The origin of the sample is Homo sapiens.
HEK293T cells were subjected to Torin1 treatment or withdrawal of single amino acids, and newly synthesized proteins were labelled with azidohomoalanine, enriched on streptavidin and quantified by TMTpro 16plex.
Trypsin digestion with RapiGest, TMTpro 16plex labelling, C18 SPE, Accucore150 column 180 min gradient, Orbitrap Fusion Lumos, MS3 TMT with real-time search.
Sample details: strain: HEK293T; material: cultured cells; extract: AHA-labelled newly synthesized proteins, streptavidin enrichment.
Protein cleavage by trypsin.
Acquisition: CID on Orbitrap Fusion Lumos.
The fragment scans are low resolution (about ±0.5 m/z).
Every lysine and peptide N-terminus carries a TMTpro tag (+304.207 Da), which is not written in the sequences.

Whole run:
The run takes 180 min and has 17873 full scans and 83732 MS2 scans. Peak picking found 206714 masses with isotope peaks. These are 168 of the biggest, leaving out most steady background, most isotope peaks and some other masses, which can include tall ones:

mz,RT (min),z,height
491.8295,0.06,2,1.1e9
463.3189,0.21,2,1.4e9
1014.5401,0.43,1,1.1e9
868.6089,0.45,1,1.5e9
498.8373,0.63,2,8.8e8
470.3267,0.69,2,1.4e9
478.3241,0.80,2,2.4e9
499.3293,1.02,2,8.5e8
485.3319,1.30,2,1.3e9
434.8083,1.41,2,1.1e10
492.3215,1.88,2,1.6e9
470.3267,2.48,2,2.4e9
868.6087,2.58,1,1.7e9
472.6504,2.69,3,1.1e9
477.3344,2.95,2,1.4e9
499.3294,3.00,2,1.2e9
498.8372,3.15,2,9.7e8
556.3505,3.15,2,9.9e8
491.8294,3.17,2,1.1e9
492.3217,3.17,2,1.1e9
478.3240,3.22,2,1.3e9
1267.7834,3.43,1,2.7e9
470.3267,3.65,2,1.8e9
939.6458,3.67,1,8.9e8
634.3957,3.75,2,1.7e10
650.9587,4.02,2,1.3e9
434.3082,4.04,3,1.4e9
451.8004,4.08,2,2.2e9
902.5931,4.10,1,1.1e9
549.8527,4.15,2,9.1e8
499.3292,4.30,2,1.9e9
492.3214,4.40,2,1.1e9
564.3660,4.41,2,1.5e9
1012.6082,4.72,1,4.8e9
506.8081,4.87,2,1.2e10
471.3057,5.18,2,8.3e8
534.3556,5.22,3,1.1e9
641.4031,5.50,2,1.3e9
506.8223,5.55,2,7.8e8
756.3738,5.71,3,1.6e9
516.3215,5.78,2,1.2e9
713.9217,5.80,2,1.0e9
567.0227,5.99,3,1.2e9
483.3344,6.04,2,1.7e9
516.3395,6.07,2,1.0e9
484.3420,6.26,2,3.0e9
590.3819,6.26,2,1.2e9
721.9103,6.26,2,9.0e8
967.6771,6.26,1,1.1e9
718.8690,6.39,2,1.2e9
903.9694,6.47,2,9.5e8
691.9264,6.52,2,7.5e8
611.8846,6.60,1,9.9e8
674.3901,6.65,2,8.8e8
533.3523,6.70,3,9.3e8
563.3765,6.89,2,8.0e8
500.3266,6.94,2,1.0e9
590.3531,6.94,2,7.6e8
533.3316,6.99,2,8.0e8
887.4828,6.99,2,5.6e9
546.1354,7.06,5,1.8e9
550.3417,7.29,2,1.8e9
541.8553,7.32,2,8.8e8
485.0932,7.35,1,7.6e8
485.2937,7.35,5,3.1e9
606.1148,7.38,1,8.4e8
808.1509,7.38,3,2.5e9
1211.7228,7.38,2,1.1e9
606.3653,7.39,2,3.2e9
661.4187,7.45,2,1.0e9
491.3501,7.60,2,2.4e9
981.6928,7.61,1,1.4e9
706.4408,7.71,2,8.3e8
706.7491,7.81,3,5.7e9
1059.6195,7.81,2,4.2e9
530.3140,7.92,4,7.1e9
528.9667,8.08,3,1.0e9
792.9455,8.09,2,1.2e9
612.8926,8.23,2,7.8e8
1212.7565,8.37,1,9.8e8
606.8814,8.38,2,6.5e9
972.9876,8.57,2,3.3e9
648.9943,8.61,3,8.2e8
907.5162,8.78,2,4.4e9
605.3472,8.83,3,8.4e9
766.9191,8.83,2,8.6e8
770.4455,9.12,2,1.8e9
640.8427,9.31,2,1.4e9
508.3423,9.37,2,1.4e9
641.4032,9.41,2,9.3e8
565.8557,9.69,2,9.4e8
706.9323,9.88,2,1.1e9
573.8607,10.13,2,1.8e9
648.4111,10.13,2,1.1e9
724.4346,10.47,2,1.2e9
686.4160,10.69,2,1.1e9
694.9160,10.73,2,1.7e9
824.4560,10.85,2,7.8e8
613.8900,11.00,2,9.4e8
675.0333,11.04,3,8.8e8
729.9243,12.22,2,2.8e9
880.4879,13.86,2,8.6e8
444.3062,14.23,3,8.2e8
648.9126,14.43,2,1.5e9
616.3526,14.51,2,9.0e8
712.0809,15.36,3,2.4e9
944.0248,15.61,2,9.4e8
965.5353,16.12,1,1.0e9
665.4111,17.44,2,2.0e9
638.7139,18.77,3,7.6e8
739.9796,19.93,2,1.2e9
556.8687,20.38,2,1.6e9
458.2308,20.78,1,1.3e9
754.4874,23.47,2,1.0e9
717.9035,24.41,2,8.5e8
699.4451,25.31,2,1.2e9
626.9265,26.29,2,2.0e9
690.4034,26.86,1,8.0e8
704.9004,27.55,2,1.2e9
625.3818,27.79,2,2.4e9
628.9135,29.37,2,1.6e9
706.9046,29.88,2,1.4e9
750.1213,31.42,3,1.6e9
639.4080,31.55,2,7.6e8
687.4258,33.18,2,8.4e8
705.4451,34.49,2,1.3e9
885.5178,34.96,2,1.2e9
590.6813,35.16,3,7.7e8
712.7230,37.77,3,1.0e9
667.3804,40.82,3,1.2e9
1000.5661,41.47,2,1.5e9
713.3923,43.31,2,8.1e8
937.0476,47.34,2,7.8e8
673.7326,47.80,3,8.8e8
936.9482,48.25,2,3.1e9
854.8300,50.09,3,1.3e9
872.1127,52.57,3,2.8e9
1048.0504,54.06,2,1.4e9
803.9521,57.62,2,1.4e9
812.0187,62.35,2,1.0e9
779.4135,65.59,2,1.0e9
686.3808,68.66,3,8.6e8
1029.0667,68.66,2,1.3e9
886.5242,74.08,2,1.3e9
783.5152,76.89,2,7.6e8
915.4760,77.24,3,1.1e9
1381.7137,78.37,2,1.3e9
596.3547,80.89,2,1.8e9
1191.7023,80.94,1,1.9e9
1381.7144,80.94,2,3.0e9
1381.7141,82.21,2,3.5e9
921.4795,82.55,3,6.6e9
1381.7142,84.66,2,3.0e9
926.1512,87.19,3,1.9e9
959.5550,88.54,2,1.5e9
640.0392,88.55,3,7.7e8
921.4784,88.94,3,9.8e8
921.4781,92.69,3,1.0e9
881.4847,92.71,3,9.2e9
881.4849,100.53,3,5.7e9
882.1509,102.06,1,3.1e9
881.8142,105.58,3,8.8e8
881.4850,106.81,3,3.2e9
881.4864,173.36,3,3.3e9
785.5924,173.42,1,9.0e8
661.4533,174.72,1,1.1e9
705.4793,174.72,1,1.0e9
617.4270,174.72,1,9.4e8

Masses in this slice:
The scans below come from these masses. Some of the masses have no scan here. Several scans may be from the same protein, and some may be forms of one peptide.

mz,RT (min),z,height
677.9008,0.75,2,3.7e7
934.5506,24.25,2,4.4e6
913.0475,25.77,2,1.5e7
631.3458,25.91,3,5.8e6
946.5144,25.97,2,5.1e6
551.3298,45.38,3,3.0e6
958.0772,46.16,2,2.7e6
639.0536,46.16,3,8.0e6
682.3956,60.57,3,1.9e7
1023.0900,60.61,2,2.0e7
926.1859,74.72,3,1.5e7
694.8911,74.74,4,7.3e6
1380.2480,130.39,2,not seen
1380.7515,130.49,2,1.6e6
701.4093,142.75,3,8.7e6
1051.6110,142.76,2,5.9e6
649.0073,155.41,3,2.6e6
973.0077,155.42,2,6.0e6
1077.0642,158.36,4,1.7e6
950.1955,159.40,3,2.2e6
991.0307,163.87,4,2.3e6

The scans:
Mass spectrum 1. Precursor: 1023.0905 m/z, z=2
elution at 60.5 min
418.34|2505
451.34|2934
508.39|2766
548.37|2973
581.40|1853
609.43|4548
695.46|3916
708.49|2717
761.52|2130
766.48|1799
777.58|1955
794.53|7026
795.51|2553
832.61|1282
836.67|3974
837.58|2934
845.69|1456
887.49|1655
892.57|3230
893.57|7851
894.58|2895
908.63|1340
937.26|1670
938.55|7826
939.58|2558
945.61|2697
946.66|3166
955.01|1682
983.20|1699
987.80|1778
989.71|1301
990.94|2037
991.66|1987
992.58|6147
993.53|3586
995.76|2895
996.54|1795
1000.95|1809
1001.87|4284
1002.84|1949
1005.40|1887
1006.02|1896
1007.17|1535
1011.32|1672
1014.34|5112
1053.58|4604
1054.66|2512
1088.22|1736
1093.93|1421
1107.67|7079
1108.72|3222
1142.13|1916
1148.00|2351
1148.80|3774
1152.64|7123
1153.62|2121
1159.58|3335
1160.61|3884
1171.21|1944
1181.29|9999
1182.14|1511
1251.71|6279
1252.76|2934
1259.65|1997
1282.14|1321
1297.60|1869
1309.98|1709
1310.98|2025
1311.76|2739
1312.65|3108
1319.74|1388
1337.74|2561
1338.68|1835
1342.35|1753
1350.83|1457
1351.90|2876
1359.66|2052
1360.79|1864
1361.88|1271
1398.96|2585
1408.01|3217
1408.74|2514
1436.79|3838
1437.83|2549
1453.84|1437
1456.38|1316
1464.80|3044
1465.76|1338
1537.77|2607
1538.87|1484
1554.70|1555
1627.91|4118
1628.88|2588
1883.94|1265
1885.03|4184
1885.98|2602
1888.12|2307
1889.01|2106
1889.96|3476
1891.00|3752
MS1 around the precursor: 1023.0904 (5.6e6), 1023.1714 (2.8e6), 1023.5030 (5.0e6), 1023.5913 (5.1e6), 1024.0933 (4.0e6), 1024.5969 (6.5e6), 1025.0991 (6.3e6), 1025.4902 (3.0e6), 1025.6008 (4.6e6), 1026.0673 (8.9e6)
Matched peaks: 418.34 -> b1, 451.34 -> y1, 508.39 -> y2, 581.40 -> b2, 609.43 -> y3, 695.46 -> b3, 708.49 -> y4, 766.48 -> a4, 794.53 -> b4, 795.51 -> b4 iso1, 893.57 -> b5, 894.58 -> b5 iso1, 938.55 -> y6, 939.58 -> y6 iso1, 992.58 -> b6, 993.53 -> b6 iso1, 1014.34 -> parent-H2O 2+, 1053.58 -> y7, 1054.66 -> y7 iso1, 1107.67 -> b7, 1108.72 -> b7 iso1, 1152.64 -> y8, 1153.62 -> y8 iso1, 1251.71 -> y9, 1252.76 -> y9 iso1, 1319.74 -> b9-H2O, 1337.74 -> b9, 1338.68 -> b9 iso1, 1350.83 -> y10, 1436.79 -> b10, 1437.83 -> b10 iso1, 1464.80 -> y11, 1465.76 -> y11 iso1, 1537.77 -> b11, 1538.87 -> b11 iso1, 1627.91 -> y12, 1628.88 -> y12 iso1
Interpretation: LYNVVVDTEVTGK
Conf.: very high, 99%
From: Structural maintenance of chromosomes protein 2 (SMC2, O95347)

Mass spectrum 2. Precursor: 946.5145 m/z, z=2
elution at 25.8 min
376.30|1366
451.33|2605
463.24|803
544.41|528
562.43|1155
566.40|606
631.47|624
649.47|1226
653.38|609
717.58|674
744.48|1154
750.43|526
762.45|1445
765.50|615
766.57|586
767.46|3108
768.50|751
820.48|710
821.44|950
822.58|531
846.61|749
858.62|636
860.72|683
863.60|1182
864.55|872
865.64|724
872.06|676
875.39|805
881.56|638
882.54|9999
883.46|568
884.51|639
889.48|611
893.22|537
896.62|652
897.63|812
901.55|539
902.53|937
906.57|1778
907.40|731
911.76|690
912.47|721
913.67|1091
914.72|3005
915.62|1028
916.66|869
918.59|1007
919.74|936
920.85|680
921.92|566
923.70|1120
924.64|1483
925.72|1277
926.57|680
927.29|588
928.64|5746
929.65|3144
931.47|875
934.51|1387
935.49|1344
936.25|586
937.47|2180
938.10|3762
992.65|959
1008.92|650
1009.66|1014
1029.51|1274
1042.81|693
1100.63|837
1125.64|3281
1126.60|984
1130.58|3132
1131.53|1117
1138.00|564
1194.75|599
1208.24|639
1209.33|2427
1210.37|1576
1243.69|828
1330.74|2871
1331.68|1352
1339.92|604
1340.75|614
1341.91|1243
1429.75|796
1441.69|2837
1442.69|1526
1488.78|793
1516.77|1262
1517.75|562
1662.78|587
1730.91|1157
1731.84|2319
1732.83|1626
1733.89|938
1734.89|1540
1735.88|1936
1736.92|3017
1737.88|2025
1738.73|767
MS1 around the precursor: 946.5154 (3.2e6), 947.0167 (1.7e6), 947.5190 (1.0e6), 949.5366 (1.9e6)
Matched peaks: 376.30 -> b1, 451.33 -> y1, 463.24 -> b2, 544.41 -> b3-H2O, 562.43 -> b3, 566.40 -> y2, 631.47 -> b4-H2O, 649.47 -> b4, 653.38 -> y3, 744.48 -> b5-H2O, 750.43 -> y4-NH3, 762.45 -> b5, 767.46 -> y4, 768.50 -> y4 iso1, 863.60 -> b6, 882.54 -> y5, 883.46 -> y5 iso1, 937.47 -> parent-H2O 2+, 992.65 -> b7-H2O, 1029.51 -> y6, 1125.64 -> b8, 1126.60 -> b8 iso1, 1130.58 -> y7, 1131.53 -> y7 iso1, 1243.69 -> y8, 1330.74 -> y9, 1331.68 -> y9 iso1, 1429.75 -> y10, 1441.69 -> b11, 1442.69 -> b11 iso1, 1516.77 -> y11, 1517.75 -> y11 iso1
Interpretation: ASVSITFDNSDK
Conf.: very high, 99%
From: Structural maintenance of chromosomes protein 2 (SMC2, O95347)

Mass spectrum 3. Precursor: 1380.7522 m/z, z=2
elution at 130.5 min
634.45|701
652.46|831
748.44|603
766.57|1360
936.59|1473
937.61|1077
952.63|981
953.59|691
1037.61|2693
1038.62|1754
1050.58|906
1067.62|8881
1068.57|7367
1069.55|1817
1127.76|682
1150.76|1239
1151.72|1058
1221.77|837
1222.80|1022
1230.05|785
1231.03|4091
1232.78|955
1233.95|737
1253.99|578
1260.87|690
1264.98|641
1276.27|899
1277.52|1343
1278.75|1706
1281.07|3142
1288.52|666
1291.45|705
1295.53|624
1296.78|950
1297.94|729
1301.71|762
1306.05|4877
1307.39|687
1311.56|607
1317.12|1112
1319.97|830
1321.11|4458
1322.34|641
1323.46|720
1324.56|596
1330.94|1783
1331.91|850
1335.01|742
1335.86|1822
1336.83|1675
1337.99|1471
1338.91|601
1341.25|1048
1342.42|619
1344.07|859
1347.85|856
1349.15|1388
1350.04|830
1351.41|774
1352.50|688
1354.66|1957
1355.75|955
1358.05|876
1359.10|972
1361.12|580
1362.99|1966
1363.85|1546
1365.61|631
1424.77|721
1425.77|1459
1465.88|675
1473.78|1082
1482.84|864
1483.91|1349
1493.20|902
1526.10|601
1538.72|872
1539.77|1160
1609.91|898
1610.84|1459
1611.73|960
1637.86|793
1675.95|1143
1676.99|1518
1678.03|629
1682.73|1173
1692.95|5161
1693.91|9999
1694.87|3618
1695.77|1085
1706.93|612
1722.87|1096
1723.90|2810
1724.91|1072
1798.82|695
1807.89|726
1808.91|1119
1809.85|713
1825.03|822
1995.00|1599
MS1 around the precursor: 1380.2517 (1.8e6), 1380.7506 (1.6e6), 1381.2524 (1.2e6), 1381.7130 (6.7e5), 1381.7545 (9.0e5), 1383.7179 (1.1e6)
Matched peaks: 652.46 -> y4, 748.44 -> y5-H2O, 766.57 -> y5, 936.59 -> y7, 937.61 -> y7 iso1, 1037.61 -> y8, 1038.62 -> y8 iso1, 1050.58 -> b7-H2O, 1150.76 -> y9, 1151.72 -> y9 iso1, 1221.77 -> y10, 1278.75 -> b9, 1335.86 -> y11, 1336.83 -> y11 iso1, 1425.77 -> b10, 1465.88 -> y12-NH3, 1482.84 -> y12, 1539.77 -> b11, 1610.84 -> b12, 1611.73 -> b12 iso1, 1675.95 -> y14-NH3, 1692.95 -> y14, 1706.93 -> b13-NH3, 1723.90 -> b13, 1724.91 -> b13 iso1, 1825.03 -> b14, 1995.00 -> b16
Interpretation: TEVN(+0.98)GFDPLFNAITGLNGSGK
Conf.: low, 50%
Could also be: TEVNGFDPLFN(+0.98)AITGLNGSGK (very low, 35%)
From: Structural maintenance of chromosomes protein 2 (SMC2, O95347)

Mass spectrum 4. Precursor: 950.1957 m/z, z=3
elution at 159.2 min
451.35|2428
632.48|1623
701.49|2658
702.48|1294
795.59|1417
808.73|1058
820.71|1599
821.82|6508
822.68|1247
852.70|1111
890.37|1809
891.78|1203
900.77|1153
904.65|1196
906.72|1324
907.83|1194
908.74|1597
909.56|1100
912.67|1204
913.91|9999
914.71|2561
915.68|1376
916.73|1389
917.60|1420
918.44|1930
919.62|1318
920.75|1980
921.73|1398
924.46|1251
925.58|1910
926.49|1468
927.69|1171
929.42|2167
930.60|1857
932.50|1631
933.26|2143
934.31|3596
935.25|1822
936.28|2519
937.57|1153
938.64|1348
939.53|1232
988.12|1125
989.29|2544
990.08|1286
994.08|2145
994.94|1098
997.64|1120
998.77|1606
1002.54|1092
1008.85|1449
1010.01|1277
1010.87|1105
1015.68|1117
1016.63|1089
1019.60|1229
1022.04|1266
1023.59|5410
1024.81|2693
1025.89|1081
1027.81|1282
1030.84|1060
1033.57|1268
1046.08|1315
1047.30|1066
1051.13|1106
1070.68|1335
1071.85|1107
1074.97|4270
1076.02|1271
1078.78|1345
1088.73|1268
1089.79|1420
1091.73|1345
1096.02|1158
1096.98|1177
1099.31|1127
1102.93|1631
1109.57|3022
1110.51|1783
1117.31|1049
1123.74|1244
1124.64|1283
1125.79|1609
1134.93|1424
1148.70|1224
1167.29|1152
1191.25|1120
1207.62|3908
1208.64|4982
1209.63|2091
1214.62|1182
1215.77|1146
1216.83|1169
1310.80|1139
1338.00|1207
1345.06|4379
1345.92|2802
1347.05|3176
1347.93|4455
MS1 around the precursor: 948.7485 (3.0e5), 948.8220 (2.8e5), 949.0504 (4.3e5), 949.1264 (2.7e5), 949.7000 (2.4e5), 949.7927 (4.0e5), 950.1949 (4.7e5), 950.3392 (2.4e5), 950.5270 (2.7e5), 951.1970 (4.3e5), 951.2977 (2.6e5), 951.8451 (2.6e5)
Matched peaks: 632.48 -> b3, 701.49 -> y5, 702.48 -> y5 iso1, 795.59 -> b4, 820.71 -> y10 2+, 821.82 -> b8 2+, 913.91 -> y11 2+, 1023.59 -> b6, 1027.81 -> y13 2+, 1074.97 -> b12 2+, 1109.57 -> y14 2+, 1207.62 -> y9, 1338.00 -> b16 2+
Interpretation: LVDYIDWKPFFDVWQLR
Conf.: very high, 99%
From: Methionine synthase (MTR, Q99707)

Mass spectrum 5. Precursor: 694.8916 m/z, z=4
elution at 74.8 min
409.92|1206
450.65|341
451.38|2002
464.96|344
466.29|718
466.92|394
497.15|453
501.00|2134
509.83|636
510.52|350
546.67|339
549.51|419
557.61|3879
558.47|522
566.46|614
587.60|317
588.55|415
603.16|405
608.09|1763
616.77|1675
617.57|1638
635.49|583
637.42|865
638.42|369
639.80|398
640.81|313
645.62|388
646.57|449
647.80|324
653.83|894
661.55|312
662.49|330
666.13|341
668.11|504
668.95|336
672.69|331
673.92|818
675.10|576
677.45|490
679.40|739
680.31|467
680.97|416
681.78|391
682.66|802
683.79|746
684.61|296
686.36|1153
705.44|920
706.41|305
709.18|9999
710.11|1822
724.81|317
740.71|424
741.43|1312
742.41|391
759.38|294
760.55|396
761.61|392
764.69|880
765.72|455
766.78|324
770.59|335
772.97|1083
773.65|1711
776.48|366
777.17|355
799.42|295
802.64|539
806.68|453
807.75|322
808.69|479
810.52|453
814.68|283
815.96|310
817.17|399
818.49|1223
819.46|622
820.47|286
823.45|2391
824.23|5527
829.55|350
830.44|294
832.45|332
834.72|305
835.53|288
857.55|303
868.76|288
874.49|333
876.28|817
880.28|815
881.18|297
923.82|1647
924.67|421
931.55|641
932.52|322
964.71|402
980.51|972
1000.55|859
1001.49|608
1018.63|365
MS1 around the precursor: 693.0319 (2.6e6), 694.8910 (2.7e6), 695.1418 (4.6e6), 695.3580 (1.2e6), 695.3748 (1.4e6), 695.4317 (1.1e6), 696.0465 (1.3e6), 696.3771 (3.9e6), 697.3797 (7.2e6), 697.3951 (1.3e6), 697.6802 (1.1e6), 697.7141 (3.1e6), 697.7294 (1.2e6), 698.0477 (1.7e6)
Matched peaks: 451.38 -> y1, 608.09 -> b9-H2O 2+, 653.83 -> y14 3+, 705.44 -> b4, 706.41 -> b4 iso1, 709.18 -> y9 2+, 772.97 -> y10 2+, 818.49 -> b5, 819.46 -> b5 iso1, 823.45 -> y11 2+, 829.55 -> y4, 880.28 -> y12 2+, 923.82 -> y13 2+, 931.55 -> b6, 932.52 -> b6 iso1, 980.51 -> y14 2+, 1000.55 -> b7-H2O, 1001.49 -> b7-H2O iso1, 1018.63 -> b7
Interpretation: GNNDILSITQPDVIYQIHK
Conf.: very high, 99%
From: Methionine synthase (MTR, Q99707)

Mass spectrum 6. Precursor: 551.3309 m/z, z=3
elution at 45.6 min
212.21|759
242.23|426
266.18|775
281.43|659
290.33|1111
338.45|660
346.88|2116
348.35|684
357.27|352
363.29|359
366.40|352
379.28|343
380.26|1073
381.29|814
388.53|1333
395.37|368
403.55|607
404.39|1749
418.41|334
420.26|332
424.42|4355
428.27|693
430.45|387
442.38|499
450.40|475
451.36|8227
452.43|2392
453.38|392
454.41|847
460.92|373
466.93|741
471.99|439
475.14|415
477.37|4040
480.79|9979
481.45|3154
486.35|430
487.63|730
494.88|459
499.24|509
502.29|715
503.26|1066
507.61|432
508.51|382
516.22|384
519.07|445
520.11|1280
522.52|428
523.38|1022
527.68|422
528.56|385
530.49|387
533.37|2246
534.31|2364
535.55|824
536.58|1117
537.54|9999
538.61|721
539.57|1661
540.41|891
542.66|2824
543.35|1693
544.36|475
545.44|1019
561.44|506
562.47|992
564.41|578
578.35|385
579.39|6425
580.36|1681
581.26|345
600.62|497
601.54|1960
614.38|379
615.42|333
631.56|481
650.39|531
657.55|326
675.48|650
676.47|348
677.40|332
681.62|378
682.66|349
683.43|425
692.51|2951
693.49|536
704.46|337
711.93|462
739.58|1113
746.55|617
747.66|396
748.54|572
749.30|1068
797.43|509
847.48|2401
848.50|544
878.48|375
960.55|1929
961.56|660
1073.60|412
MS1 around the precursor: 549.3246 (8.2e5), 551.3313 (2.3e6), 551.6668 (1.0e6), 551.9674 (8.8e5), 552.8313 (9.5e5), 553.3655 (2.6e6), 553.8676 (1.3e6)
Matched peaks: 290.33 -> y2 2+, 346.88 -> y3 2+, 420.26 -> b1, 424.42 -> b5 2+, 451.36 -> y1, 452.43 -> y1 iso1, 480.79 -> b6 2+, 537.54 -> b7 2+, 545.44 -> parent-H2O 3+, 561.44 -> y2-H2O, 562.47 -> y2-NH3, 579.39 -> y2, 580.36 -> y2 iso1, 601.54 -> b8 2+, 675.48 -> y3-NH3, 676.47 -> y3-NH3 iso1, 692.51 -> y3, 693.49 -> y3 iso1, 847.48 -> b5, 848.50 -> b5 iso1, 960.55 -> b6, 961.56 -> b6 iso1, 1073.60 -> b7
Interpretation: DEINAILQK
Conf.: high, 95%
From: Methionine synthase (MTR, Q99707)

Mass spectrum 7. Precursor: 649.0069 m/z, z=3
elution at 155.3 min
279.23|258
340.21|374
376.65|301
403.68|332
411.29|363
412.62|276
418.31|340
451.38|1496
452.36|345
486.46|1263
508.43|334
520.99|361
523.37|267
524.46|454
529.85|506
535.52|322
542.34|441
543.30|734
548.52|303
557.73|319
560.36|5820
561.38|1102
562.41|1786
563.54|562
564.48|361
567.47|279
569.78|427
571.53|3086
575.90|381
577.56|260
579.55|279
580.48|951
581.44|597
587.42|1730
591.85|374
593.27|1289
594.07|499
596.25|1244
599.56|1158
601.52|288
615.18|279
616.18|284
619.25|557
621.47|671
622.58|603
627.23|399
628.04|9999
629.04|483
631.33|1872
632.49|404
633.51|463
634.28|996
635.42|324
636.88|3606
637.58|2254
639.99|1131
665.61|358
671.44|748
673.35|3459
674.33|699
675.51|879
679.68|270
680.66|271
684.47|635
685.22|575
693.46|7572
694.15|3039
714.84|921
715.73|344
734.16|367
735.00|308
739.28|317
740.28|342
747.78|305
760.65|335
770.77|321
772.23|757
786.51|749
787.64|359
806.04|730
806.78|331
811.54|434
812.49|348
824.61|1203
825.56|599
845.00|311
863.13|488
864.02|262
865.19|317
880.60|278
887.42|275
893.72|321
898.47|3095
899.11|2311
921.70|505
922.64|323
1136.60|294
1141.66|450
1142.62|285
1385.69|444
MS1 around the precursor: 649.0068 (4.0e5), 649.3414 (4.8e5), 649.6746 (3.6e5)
Matched peaks: 486.46 -> b6 2+, 560.36 -> y6, 561.38 -> y6 iso1, 567.47 -> b2, 571.53 -> b8-H2O 2+, 580.48 -> b8 2+, 596.25 -> a3, 628.04 -> b9-H2O 2+, 636.88 -> b9 2+, 673.35 -> y7, 674.33 -> y7 iso1, 693.46 -> b10 2+, 786.51 -> y8, 787.64 -> y8 iso1, 824.61 -> b5, 825.56 -> b5 iso1, 887.42 -> y9, 898.47 -> b15 2+
Interpretation: DFGSIFSTLLPGANAM
Conf.: high, 90%
From: Structural maintenance of chromosomes protein 2 (SMC2, O95347)

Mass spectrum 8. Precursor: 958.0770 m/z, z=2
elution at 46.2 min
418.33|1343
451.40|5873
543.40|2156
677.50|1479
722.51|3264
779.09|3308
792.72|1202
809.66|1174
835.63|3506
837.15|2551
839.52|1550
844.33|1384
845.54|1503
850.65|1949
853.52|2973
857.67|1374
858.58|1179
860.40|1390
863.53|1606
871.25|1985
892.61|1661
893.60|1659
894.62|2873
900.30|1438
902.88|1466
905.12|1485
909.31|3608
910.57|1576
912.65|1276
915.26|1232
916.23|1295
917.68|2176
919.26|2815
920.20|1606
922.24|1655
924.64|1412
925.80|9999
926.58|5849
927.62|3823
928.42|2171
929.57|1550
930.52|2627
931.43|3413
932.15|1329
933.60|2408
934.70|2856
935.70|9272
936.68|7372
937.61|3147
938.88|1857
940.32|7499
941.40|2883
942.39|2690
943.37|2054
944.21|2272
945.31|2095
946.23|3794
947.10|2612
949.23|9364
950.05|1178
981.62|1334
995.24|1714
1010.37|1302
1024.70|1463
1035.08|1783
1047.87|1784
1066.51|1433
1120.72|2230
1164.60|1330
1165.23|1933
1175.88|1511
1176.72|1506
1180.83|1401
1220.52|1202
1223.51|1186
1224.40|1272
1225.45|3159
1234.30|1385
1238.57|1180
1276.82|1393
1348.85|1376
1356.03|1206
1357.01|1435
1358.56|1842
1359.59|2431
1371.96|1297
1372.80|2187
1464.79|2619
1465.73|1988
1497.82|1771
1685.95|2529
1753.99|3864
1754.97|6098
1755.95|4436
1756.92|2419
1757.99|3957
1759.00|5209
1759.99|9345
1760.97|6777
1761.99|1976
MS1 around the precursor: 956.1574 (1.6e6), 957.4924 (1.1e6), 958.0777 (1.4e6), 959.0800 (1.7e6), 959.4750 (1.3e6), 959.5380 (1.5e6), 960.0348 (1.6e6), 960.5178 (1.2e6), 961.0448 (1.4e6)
Matched peaks: 418.33 -> b1, 543.40 -> y5, 722.51 -> b7 2+, 779.09 -> b8 2+, 835.63 -> y7, 850.65 -> b2, 949.23 -> parent-H2O 2+, 1372.80 -> b6, 1497.82 -> y10
Interpretation: LKETYEALLAR
Conf.: high, 90%
From: Structural maintenance of chromosomes protein 2 (SMC2, O95347)

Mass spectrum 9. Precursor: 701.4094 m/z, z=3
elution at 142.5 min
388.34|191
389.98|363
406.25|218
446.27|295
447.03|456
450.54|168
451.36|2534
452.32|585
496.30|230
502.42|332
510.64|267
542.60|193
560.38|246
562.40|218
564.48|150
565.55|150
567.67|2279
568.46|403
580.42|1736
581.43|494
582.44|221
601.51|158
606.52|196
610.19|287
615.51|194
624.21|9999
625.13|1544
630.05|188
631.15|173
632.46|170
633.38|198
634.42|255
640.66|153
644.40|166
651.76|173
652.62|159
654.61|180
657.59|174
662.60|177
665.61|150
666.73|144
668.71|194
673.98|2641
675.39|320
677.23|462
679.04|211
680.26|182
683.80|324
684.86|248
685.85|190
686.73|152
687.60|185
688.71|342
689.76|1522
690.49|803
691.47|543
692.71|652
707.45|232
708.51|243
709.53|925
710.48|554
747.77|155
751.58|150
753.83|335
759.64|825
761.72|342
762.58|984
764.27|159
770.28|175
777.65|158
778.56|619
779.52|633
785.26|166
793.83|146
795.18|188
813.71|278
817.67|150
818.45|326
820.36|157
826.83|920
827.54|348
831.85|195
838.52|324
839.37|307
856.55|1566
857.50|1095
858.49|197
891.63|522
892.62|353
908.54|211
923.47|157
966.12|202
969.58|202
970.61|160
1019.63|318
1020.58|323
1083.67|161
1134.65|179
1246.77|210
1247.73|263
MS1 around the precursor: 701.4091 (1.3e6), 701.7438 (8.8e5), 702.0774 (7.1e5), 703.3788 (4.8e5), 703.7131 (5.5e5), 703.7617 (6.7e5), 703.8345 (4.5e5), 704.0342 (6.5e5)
Matched peaks: 451.36 -> y1, 452.32 -> y1 iso1, 560.38 -> b3, 562.40 -> y2-H2O, 567.67 -> b8 2+, 580.42 -> y2, 581.43 -> y2 iso1, 624.21 -> b9 2+, 689.76 -> y9-H2O 2+ or y9-NH3 2+, 707.45 -> b4, 709.53 -> y3, 710.48 -> y3 iso1, 778.56 -> b5, 826.83 -> b12 2+, 838.52 -> y4-H2O, 856.55 -> y4, 857.50 -> y4 iso1, 891.63 -> b6, 892.62 -> b6 iso1, 969.58 -> y5, 1019.63 -> b7, 1246.77 -> b9
Interpretation: AALFALQNLFEEK
Conf.: very high, 99%
From: Methionine synthase (MTR, Q99707)

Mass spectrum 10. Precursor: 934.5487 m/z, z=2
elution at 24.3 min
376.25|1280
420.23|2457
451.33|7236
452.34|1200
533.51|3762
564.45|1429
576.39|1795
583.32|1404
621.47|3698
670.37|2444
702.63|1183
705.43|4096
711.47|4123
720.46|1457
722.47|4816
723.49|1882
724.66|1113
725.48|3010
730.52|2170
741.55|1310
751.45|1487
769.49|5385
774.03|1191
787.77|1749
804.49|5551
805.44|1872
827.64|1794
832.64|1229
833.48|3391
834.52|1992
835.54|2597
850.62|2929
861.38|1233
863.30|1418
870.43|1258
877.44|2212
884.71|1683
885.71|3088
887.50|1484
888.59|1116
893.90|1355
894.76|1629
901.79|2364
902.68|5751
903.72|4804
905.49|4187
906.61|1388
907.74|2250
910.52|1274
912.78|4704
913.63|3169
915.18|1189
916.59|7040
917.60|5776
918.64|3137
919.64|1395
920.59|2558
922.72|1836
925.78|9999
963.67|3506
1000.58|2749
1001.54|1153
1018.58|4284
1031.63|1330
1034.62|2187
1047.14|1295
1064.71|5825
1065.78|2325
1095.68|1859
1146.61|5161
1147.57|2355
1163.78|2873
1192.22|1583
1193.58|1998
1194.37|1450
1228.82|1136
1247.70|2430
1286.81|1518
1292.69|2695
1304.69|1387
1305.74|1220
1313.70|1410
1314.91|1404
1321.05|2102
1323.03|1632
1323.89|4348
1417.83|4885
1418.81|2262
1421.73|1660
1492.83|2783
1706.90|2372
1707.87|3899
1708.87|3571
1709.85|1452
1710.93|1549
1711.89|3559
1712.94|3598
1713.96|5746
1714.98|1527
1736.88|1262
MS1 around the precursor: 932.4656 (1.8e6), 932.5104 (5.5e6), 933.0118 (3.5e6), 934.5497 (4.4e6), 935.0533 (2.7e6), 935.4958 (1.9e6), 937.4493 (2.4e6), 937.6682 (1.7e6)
Matched peaks: 376.25 -> b1, 451.33 -> y1, 452.34 -> y1 iso1, 564.45 -> y2, 576.39 -> b3, 621.47 -> y3, 705.43 -> b4, 711.47 -> y10 2+, 722.47 -> y4, 723.49 -> y4 iso1, 804.49 -> b5, 805.44 -> b5 iso1, 850.62 -> y5, 887.50 -> b6-H2O, 905.49 -> b6, 906.61 -> b6 iso1, 925.78 -> parent-H2O 2+, 963.67 -> y6, 1000.58 -> b7-H2O, 1001.54 -> b7-H2O iso1, 1018.58 -> b7, 1064.71 -> y7, 1065.78 -> y7 iso1, 1146.61 -> b8, 1147.57 -> b8 iso1, 1163.78 -> y8, 1247.70 -> b9, 1286.81 -> b10-H2O, 1292.69 -> y9, 1304.69 -> b10, 1305.74 -> b10 iso1, 1417.83 -> b11, 1418.81 -> b11 iso1, 1421.73 -> y10, 1492.83 -> y11
Interpretation: AAEEVTLQTGIK
Conf.: very high, 99%
From: Methionine synthase (MTR, Q99707)

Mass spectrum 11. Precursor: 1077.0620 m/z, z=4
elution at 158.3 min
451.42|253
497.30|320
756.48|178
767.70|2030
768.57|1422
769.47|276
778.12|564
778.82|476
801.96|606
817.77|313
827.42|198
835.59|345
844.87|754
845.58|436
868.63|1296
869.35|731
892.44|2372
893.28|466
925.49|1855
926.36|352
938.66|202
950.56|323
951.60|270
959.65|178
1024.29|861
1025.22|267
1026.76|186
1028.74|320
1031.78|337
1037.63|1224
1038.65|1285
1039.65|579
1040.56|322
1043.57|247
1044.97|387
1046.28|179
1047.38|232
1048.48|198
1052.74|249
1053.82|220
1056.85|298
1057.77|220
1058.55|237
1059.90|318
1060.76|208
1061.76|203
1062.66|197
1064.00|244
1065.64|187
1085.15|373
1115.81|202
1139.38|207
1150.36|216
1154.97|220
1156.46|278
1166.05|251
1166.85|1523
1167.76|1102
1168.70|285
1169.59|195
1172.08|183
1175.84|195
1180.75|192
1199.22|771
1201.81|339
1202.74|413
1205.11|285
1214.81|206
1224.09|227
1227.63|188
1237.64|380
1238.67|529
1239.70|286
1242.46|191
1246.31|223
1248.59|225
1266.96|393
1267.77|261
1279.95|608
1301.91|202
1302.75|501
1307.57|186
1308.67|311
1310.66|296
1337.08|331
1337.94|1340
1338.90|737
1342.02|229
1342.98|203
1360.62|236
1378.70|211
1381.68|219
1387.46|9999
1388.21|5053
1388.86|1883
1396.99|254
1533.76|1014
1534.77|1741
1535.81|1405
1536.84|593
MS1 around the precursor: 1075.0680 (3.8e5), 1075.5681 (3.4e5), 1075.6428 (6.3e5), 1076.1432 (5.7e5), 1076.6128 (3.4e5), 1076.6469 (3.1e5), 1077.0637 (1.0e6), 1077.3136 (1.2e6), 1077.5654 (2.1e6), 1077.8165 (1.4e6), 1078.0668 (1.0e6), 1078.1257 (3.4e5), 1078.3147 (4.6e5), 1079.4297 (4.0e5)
Matched peaks: 756.48 -> y6, 767.70 -> y14 2+, 950.56 -> b6, 1037.63 -> y9, 1166.85 -> y10, 1167.76 -> y10 iso1, 1201.81 -> b19 2+, 1237.64 -> y11, 1533.76 -> y14, 1534.77 -> b26 2+
Interpretation: GVVGFWPAQSIQDDIHLYAEAAVPQAAEPIATFYGLR
Conf.: high, 90%
From: Methionine synthase (MTR, Q99707)

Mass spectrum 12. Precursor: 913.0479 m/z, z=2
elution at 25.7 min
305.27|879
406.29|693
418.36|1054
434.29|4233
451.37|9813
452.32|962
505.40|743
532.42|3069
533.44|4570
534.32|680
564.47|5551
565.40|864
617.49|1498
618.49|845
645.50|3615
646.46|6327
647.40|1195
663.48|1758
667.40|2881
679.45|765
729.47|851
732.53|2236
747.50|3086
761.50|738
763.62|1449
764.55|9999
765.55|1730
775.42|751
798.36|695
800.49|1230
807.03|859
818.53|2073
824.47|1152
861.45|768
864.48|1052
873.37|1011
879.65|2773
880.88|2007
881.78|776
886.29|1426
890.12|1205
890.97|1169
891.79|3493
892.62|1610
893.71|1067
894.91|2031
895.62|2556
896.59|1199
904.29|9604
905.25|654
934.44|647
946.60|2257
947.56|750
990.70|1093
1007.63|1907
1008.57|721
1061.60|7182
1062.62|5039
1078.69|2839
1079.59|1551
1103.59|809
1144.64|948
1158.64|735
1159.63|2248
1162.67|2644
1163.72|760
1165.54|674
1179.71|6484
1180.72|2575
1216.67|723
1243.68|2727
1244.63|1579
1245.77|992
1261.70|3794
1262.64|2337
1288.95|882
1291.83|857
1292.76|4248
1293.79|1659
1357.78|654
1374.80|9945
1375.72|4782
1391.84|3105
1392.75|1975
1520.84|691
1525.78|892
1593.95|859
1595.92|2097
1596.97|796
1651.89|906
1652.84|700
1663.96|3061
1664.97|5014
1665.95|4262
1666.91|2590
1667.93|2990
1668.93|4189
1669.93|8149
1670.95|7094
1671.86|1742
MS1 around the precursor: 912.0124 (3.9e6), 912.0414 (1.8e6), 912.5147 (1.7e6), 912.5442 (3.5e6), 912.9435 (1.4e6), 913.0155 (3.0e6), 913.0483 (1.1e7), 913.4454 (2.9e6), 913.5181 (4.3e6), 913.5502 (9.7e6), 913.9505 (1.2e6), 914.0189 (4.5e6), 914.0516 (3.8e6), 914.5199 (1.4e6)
Matched peaks: 406.29 -> a1, 434.29 -> b1, 451.37 -> y1, 452.32 -> y1 iso1, 505.40 -> a2, 533.44 -> b2, 534.32 -> b2 iso1, 564.47 -> y2, 565.40 -> y2 iso1, 645.50 -> y3-H2O, 646.46 -> b3, 647.40 -> b3 iso1, 663.48 -> y3, 729.47 -> b4-H2O, 747.50 -> b4, 764.55 -> y4, 765.55 -> y4 iso1, 800.49 -> b5-H2O, 818.53 -> b5, 861.45 -> y5-H2O, 879.65 -> y5, 904.29 -> parent-H2O 2+, 946.60 -> b6, 947.56 -> b6 iso1, 1007.63 -> y6, 1008.57 -> y6 iso1, 1061.60 -> b7, 1062.62 -> b7 iso1, 1078.69 -> y7, 1079.59 -> y7 iso1, 1144.64 -> b8-H2O, 1162.67 -> b8, 1163.72 -> b8 iso1, 1179.71 -> y8, 1180.72 -> y8 iso1, 1243.68 -> b9-H2O, 1244.63 -> b9-H2O iso1, 1261.70 -> b9, 1262.64 -> b9 iso1, 1292.76 -> y9, 1293.79 -> y9 iso1, 1357.78 -> b10-NH3, 1374.80 -> b10, 1375.72 -> b10 iso1, 1391.84 -> y10, 1392.75 -> y10 iso1
Interpretation: EVITAQDTVIK
Conf.: very high, 99%
From: Structural maintenance of chromosomes protein 2 (SMC2, O95347)

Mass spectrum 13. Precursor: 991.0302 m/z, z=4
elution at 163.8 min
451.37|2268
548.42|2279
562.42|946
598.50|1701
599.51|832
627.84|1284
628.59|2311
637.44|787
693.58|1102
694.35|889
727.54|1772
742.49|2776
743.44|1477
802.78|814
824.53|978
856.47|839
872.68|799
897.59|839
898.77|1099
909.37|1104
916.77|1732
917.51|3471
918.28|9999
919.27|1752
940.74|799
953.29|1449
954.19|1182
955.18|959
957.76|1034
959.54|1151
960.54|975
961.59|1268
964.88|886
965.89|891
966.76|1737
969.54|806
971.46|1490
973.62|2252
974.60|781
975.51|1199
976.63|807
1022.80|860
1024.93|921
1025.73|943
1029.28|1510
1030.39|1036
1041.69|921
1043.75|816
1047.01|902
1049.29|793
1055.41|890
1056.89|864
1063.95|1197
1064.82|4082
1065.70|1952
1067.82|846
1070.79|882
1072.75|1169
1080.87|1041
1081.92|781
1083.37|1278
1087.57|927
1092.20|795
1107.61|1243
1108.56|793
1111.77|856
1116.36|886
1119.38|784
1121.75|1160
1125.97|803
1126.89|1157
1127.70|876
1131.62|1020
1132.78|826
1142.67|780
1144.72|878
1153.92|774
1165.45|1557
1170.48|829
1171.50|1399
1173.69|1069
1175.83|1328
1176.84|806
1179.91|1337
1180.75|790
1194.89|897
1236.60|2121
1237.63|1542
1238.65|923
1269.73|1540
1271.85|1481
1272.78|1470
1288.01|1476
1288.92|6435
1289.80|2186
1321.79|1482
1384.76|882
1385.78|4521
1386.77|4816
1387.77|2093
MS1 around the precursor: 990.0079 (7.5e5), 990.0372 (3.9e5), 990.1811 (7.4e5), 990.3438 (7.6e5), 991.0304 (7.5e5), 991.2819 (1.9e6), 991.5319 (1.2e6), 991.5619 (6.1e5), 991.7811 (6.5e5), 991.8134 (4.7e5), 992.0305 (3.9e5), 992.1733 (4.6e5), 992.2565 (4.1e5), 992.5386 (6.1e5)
Matched peaks: 451.37 -> y1, 598.50 -> y2, 599.51 -> y2 iso1, 727.54 -> y3, 824.53 -> b5, 897.59 -> y5, 917.51 -> y14 2+, 971.46 -> b6, 1083.37 -> y17 2+, 1175.83 -> y19 2+, 1385.78 -> b10, 1386.77 -> b10 iso1
Interpretation: DFGSIFSTLLPGANAM(+15.99)LAPPEGQTVLDGLEFK as its M+1 isotope
Conf.: moderate, 70%
Could also be: DFGSIFSTLLPGAN(+0.98)AM(+15.99)LAPPEGQTVLDGLEFK (very low, 10%); DFGSIFSTLLP(+15.99)GANAMLAPPEGQTVLDGLEFK as its M+1 isotope (very low, 5%)
From: Structural maintenance of chromosomes protein 2 (SMC2, O95347)

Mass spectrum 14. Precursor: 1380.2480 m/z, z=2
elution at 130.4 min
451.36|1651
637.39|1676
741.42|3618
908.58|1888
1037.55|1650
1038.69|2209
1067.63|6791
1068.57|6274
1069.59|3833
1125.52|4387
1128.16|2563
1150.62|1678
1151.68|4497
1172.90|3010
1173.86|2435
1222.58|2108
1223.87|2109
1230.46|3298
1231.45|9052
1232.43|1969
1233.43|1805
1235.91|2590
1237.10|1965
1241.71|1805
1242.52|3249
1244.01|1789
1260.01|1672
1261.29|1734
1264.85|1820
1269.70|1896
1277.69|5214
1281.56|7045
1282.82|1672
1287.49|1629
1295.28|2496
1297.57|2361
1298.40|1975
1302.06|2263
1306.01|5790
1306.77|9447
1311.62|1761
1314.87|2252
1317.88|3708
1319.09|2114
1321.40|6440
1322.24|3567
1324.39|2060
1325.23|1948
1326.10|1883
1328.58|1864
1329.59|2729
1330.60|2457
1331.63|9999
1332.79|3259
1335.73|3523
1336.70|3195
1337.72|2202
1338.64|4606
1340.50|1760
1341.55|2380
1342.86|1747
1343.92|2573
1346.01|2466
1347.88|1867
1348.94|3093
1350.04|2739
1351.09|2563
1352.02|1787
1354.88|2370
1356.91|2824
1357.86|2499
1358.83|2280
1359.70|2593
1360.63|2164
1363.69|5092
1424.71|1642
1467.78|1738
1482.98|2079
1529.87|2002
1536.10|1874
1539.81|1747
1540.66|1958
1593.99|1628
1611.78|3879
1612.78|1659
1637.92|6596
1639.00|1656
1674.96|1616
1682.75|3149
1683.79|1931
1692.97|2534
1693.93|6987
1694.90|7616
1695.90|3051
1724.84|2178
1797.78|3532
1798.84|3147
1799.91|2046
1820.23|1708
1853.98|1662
Matched peaks: 451.36 -> y1, 1037.55 -> y8, 1067.63 -> b7, 1150.62 -> y9, 1277.69 -> b9, 1335.73 -> y11, 1336.70 -> y11 iso1, 1424.71 -> b10, 1482.98 -> y12, 1674.96 -> y14-H2O, 1692.97 -> y14
Interpretation: TEVNGFDPLFNAITGLNGSGK
Conf.: high, 90%
From: Structural maintenance of chromosomes protein 2 (SMC2, O95347)

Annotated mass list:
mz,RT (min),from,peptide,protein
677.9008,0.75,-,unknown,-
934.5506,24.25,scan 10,AAEEVTLQTGIK,MTR
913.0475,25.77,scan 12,EVITAQDTVIK,SMC2
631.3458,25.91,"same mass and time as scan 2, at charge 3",ASVSITFDNSDK,SMC2
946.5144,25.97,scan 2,ASVSITFDNSDK,SMC2
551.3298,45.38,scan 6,DEINAILQK,MTR
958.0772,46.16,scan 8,LKETYEALLAR,SMC2
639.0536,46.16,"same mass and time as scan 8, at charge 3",LKETYEALLAR,SMC2
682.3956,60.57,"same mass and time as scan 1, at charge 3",LYNVVVDTEVTGK,SMC2
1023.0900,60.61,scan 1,LYNVVVDTEVTGK,SMC2
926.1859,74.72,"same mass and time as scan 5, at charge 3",GNNDILSITQPDVIYQIHK,MTR
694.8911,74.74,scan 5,GNNDILSITQPDVIYQIHK,MTR
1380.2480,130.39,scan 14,TEVNGFDPLFNAITGLNGSGK,SMC2
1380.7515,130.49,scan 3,TEVN(+0.98)GFDPLFNAITGLNGSGK (uncertain),SMC2
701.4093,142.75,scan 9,AALFALQNLFEEK,MTR
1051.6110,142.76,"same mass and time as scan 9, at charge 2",AALFALQNLFEEK,MTR
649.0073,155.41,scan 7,DFGSIFSTLLPGANAM,SMC2
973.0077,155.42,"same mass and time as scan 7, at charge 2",DFGSIFSTLLPGANAM,SMC2
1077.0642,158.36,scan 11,GVVGFWPAQSIQDDIHLYAEAAVPQAAEPIATFYGLR,MTR
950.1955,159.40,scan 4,LVDYIDWKPFFDVWQLR,MTR
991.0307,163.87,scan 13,DFGSIFSTLLPGANAM(+15.99)LAPPEGQTVLDGLEFK as its M+1 isotope (modification uncertain),SMC2

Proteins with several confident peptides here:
- Scans 1, 2, 3, 7, 8, 12, 13 and 14: 7 peptides of Structural maintenance of chromosomes protein 2 (SMC2, O95347). These scans cover residues 18-38, 77-88, 492-502, 549-561, 880-890 and 1040-1071 of its 1197 residues.
- Scans 4, 5, 6, 9, 10 and 11: 6 peptides of Methionine synthase (MTR, Q99707). These scans cover residues 20-28, 65-83, 128-139, 204-216, 969-985 and 1030-1066 of its 1265 residues.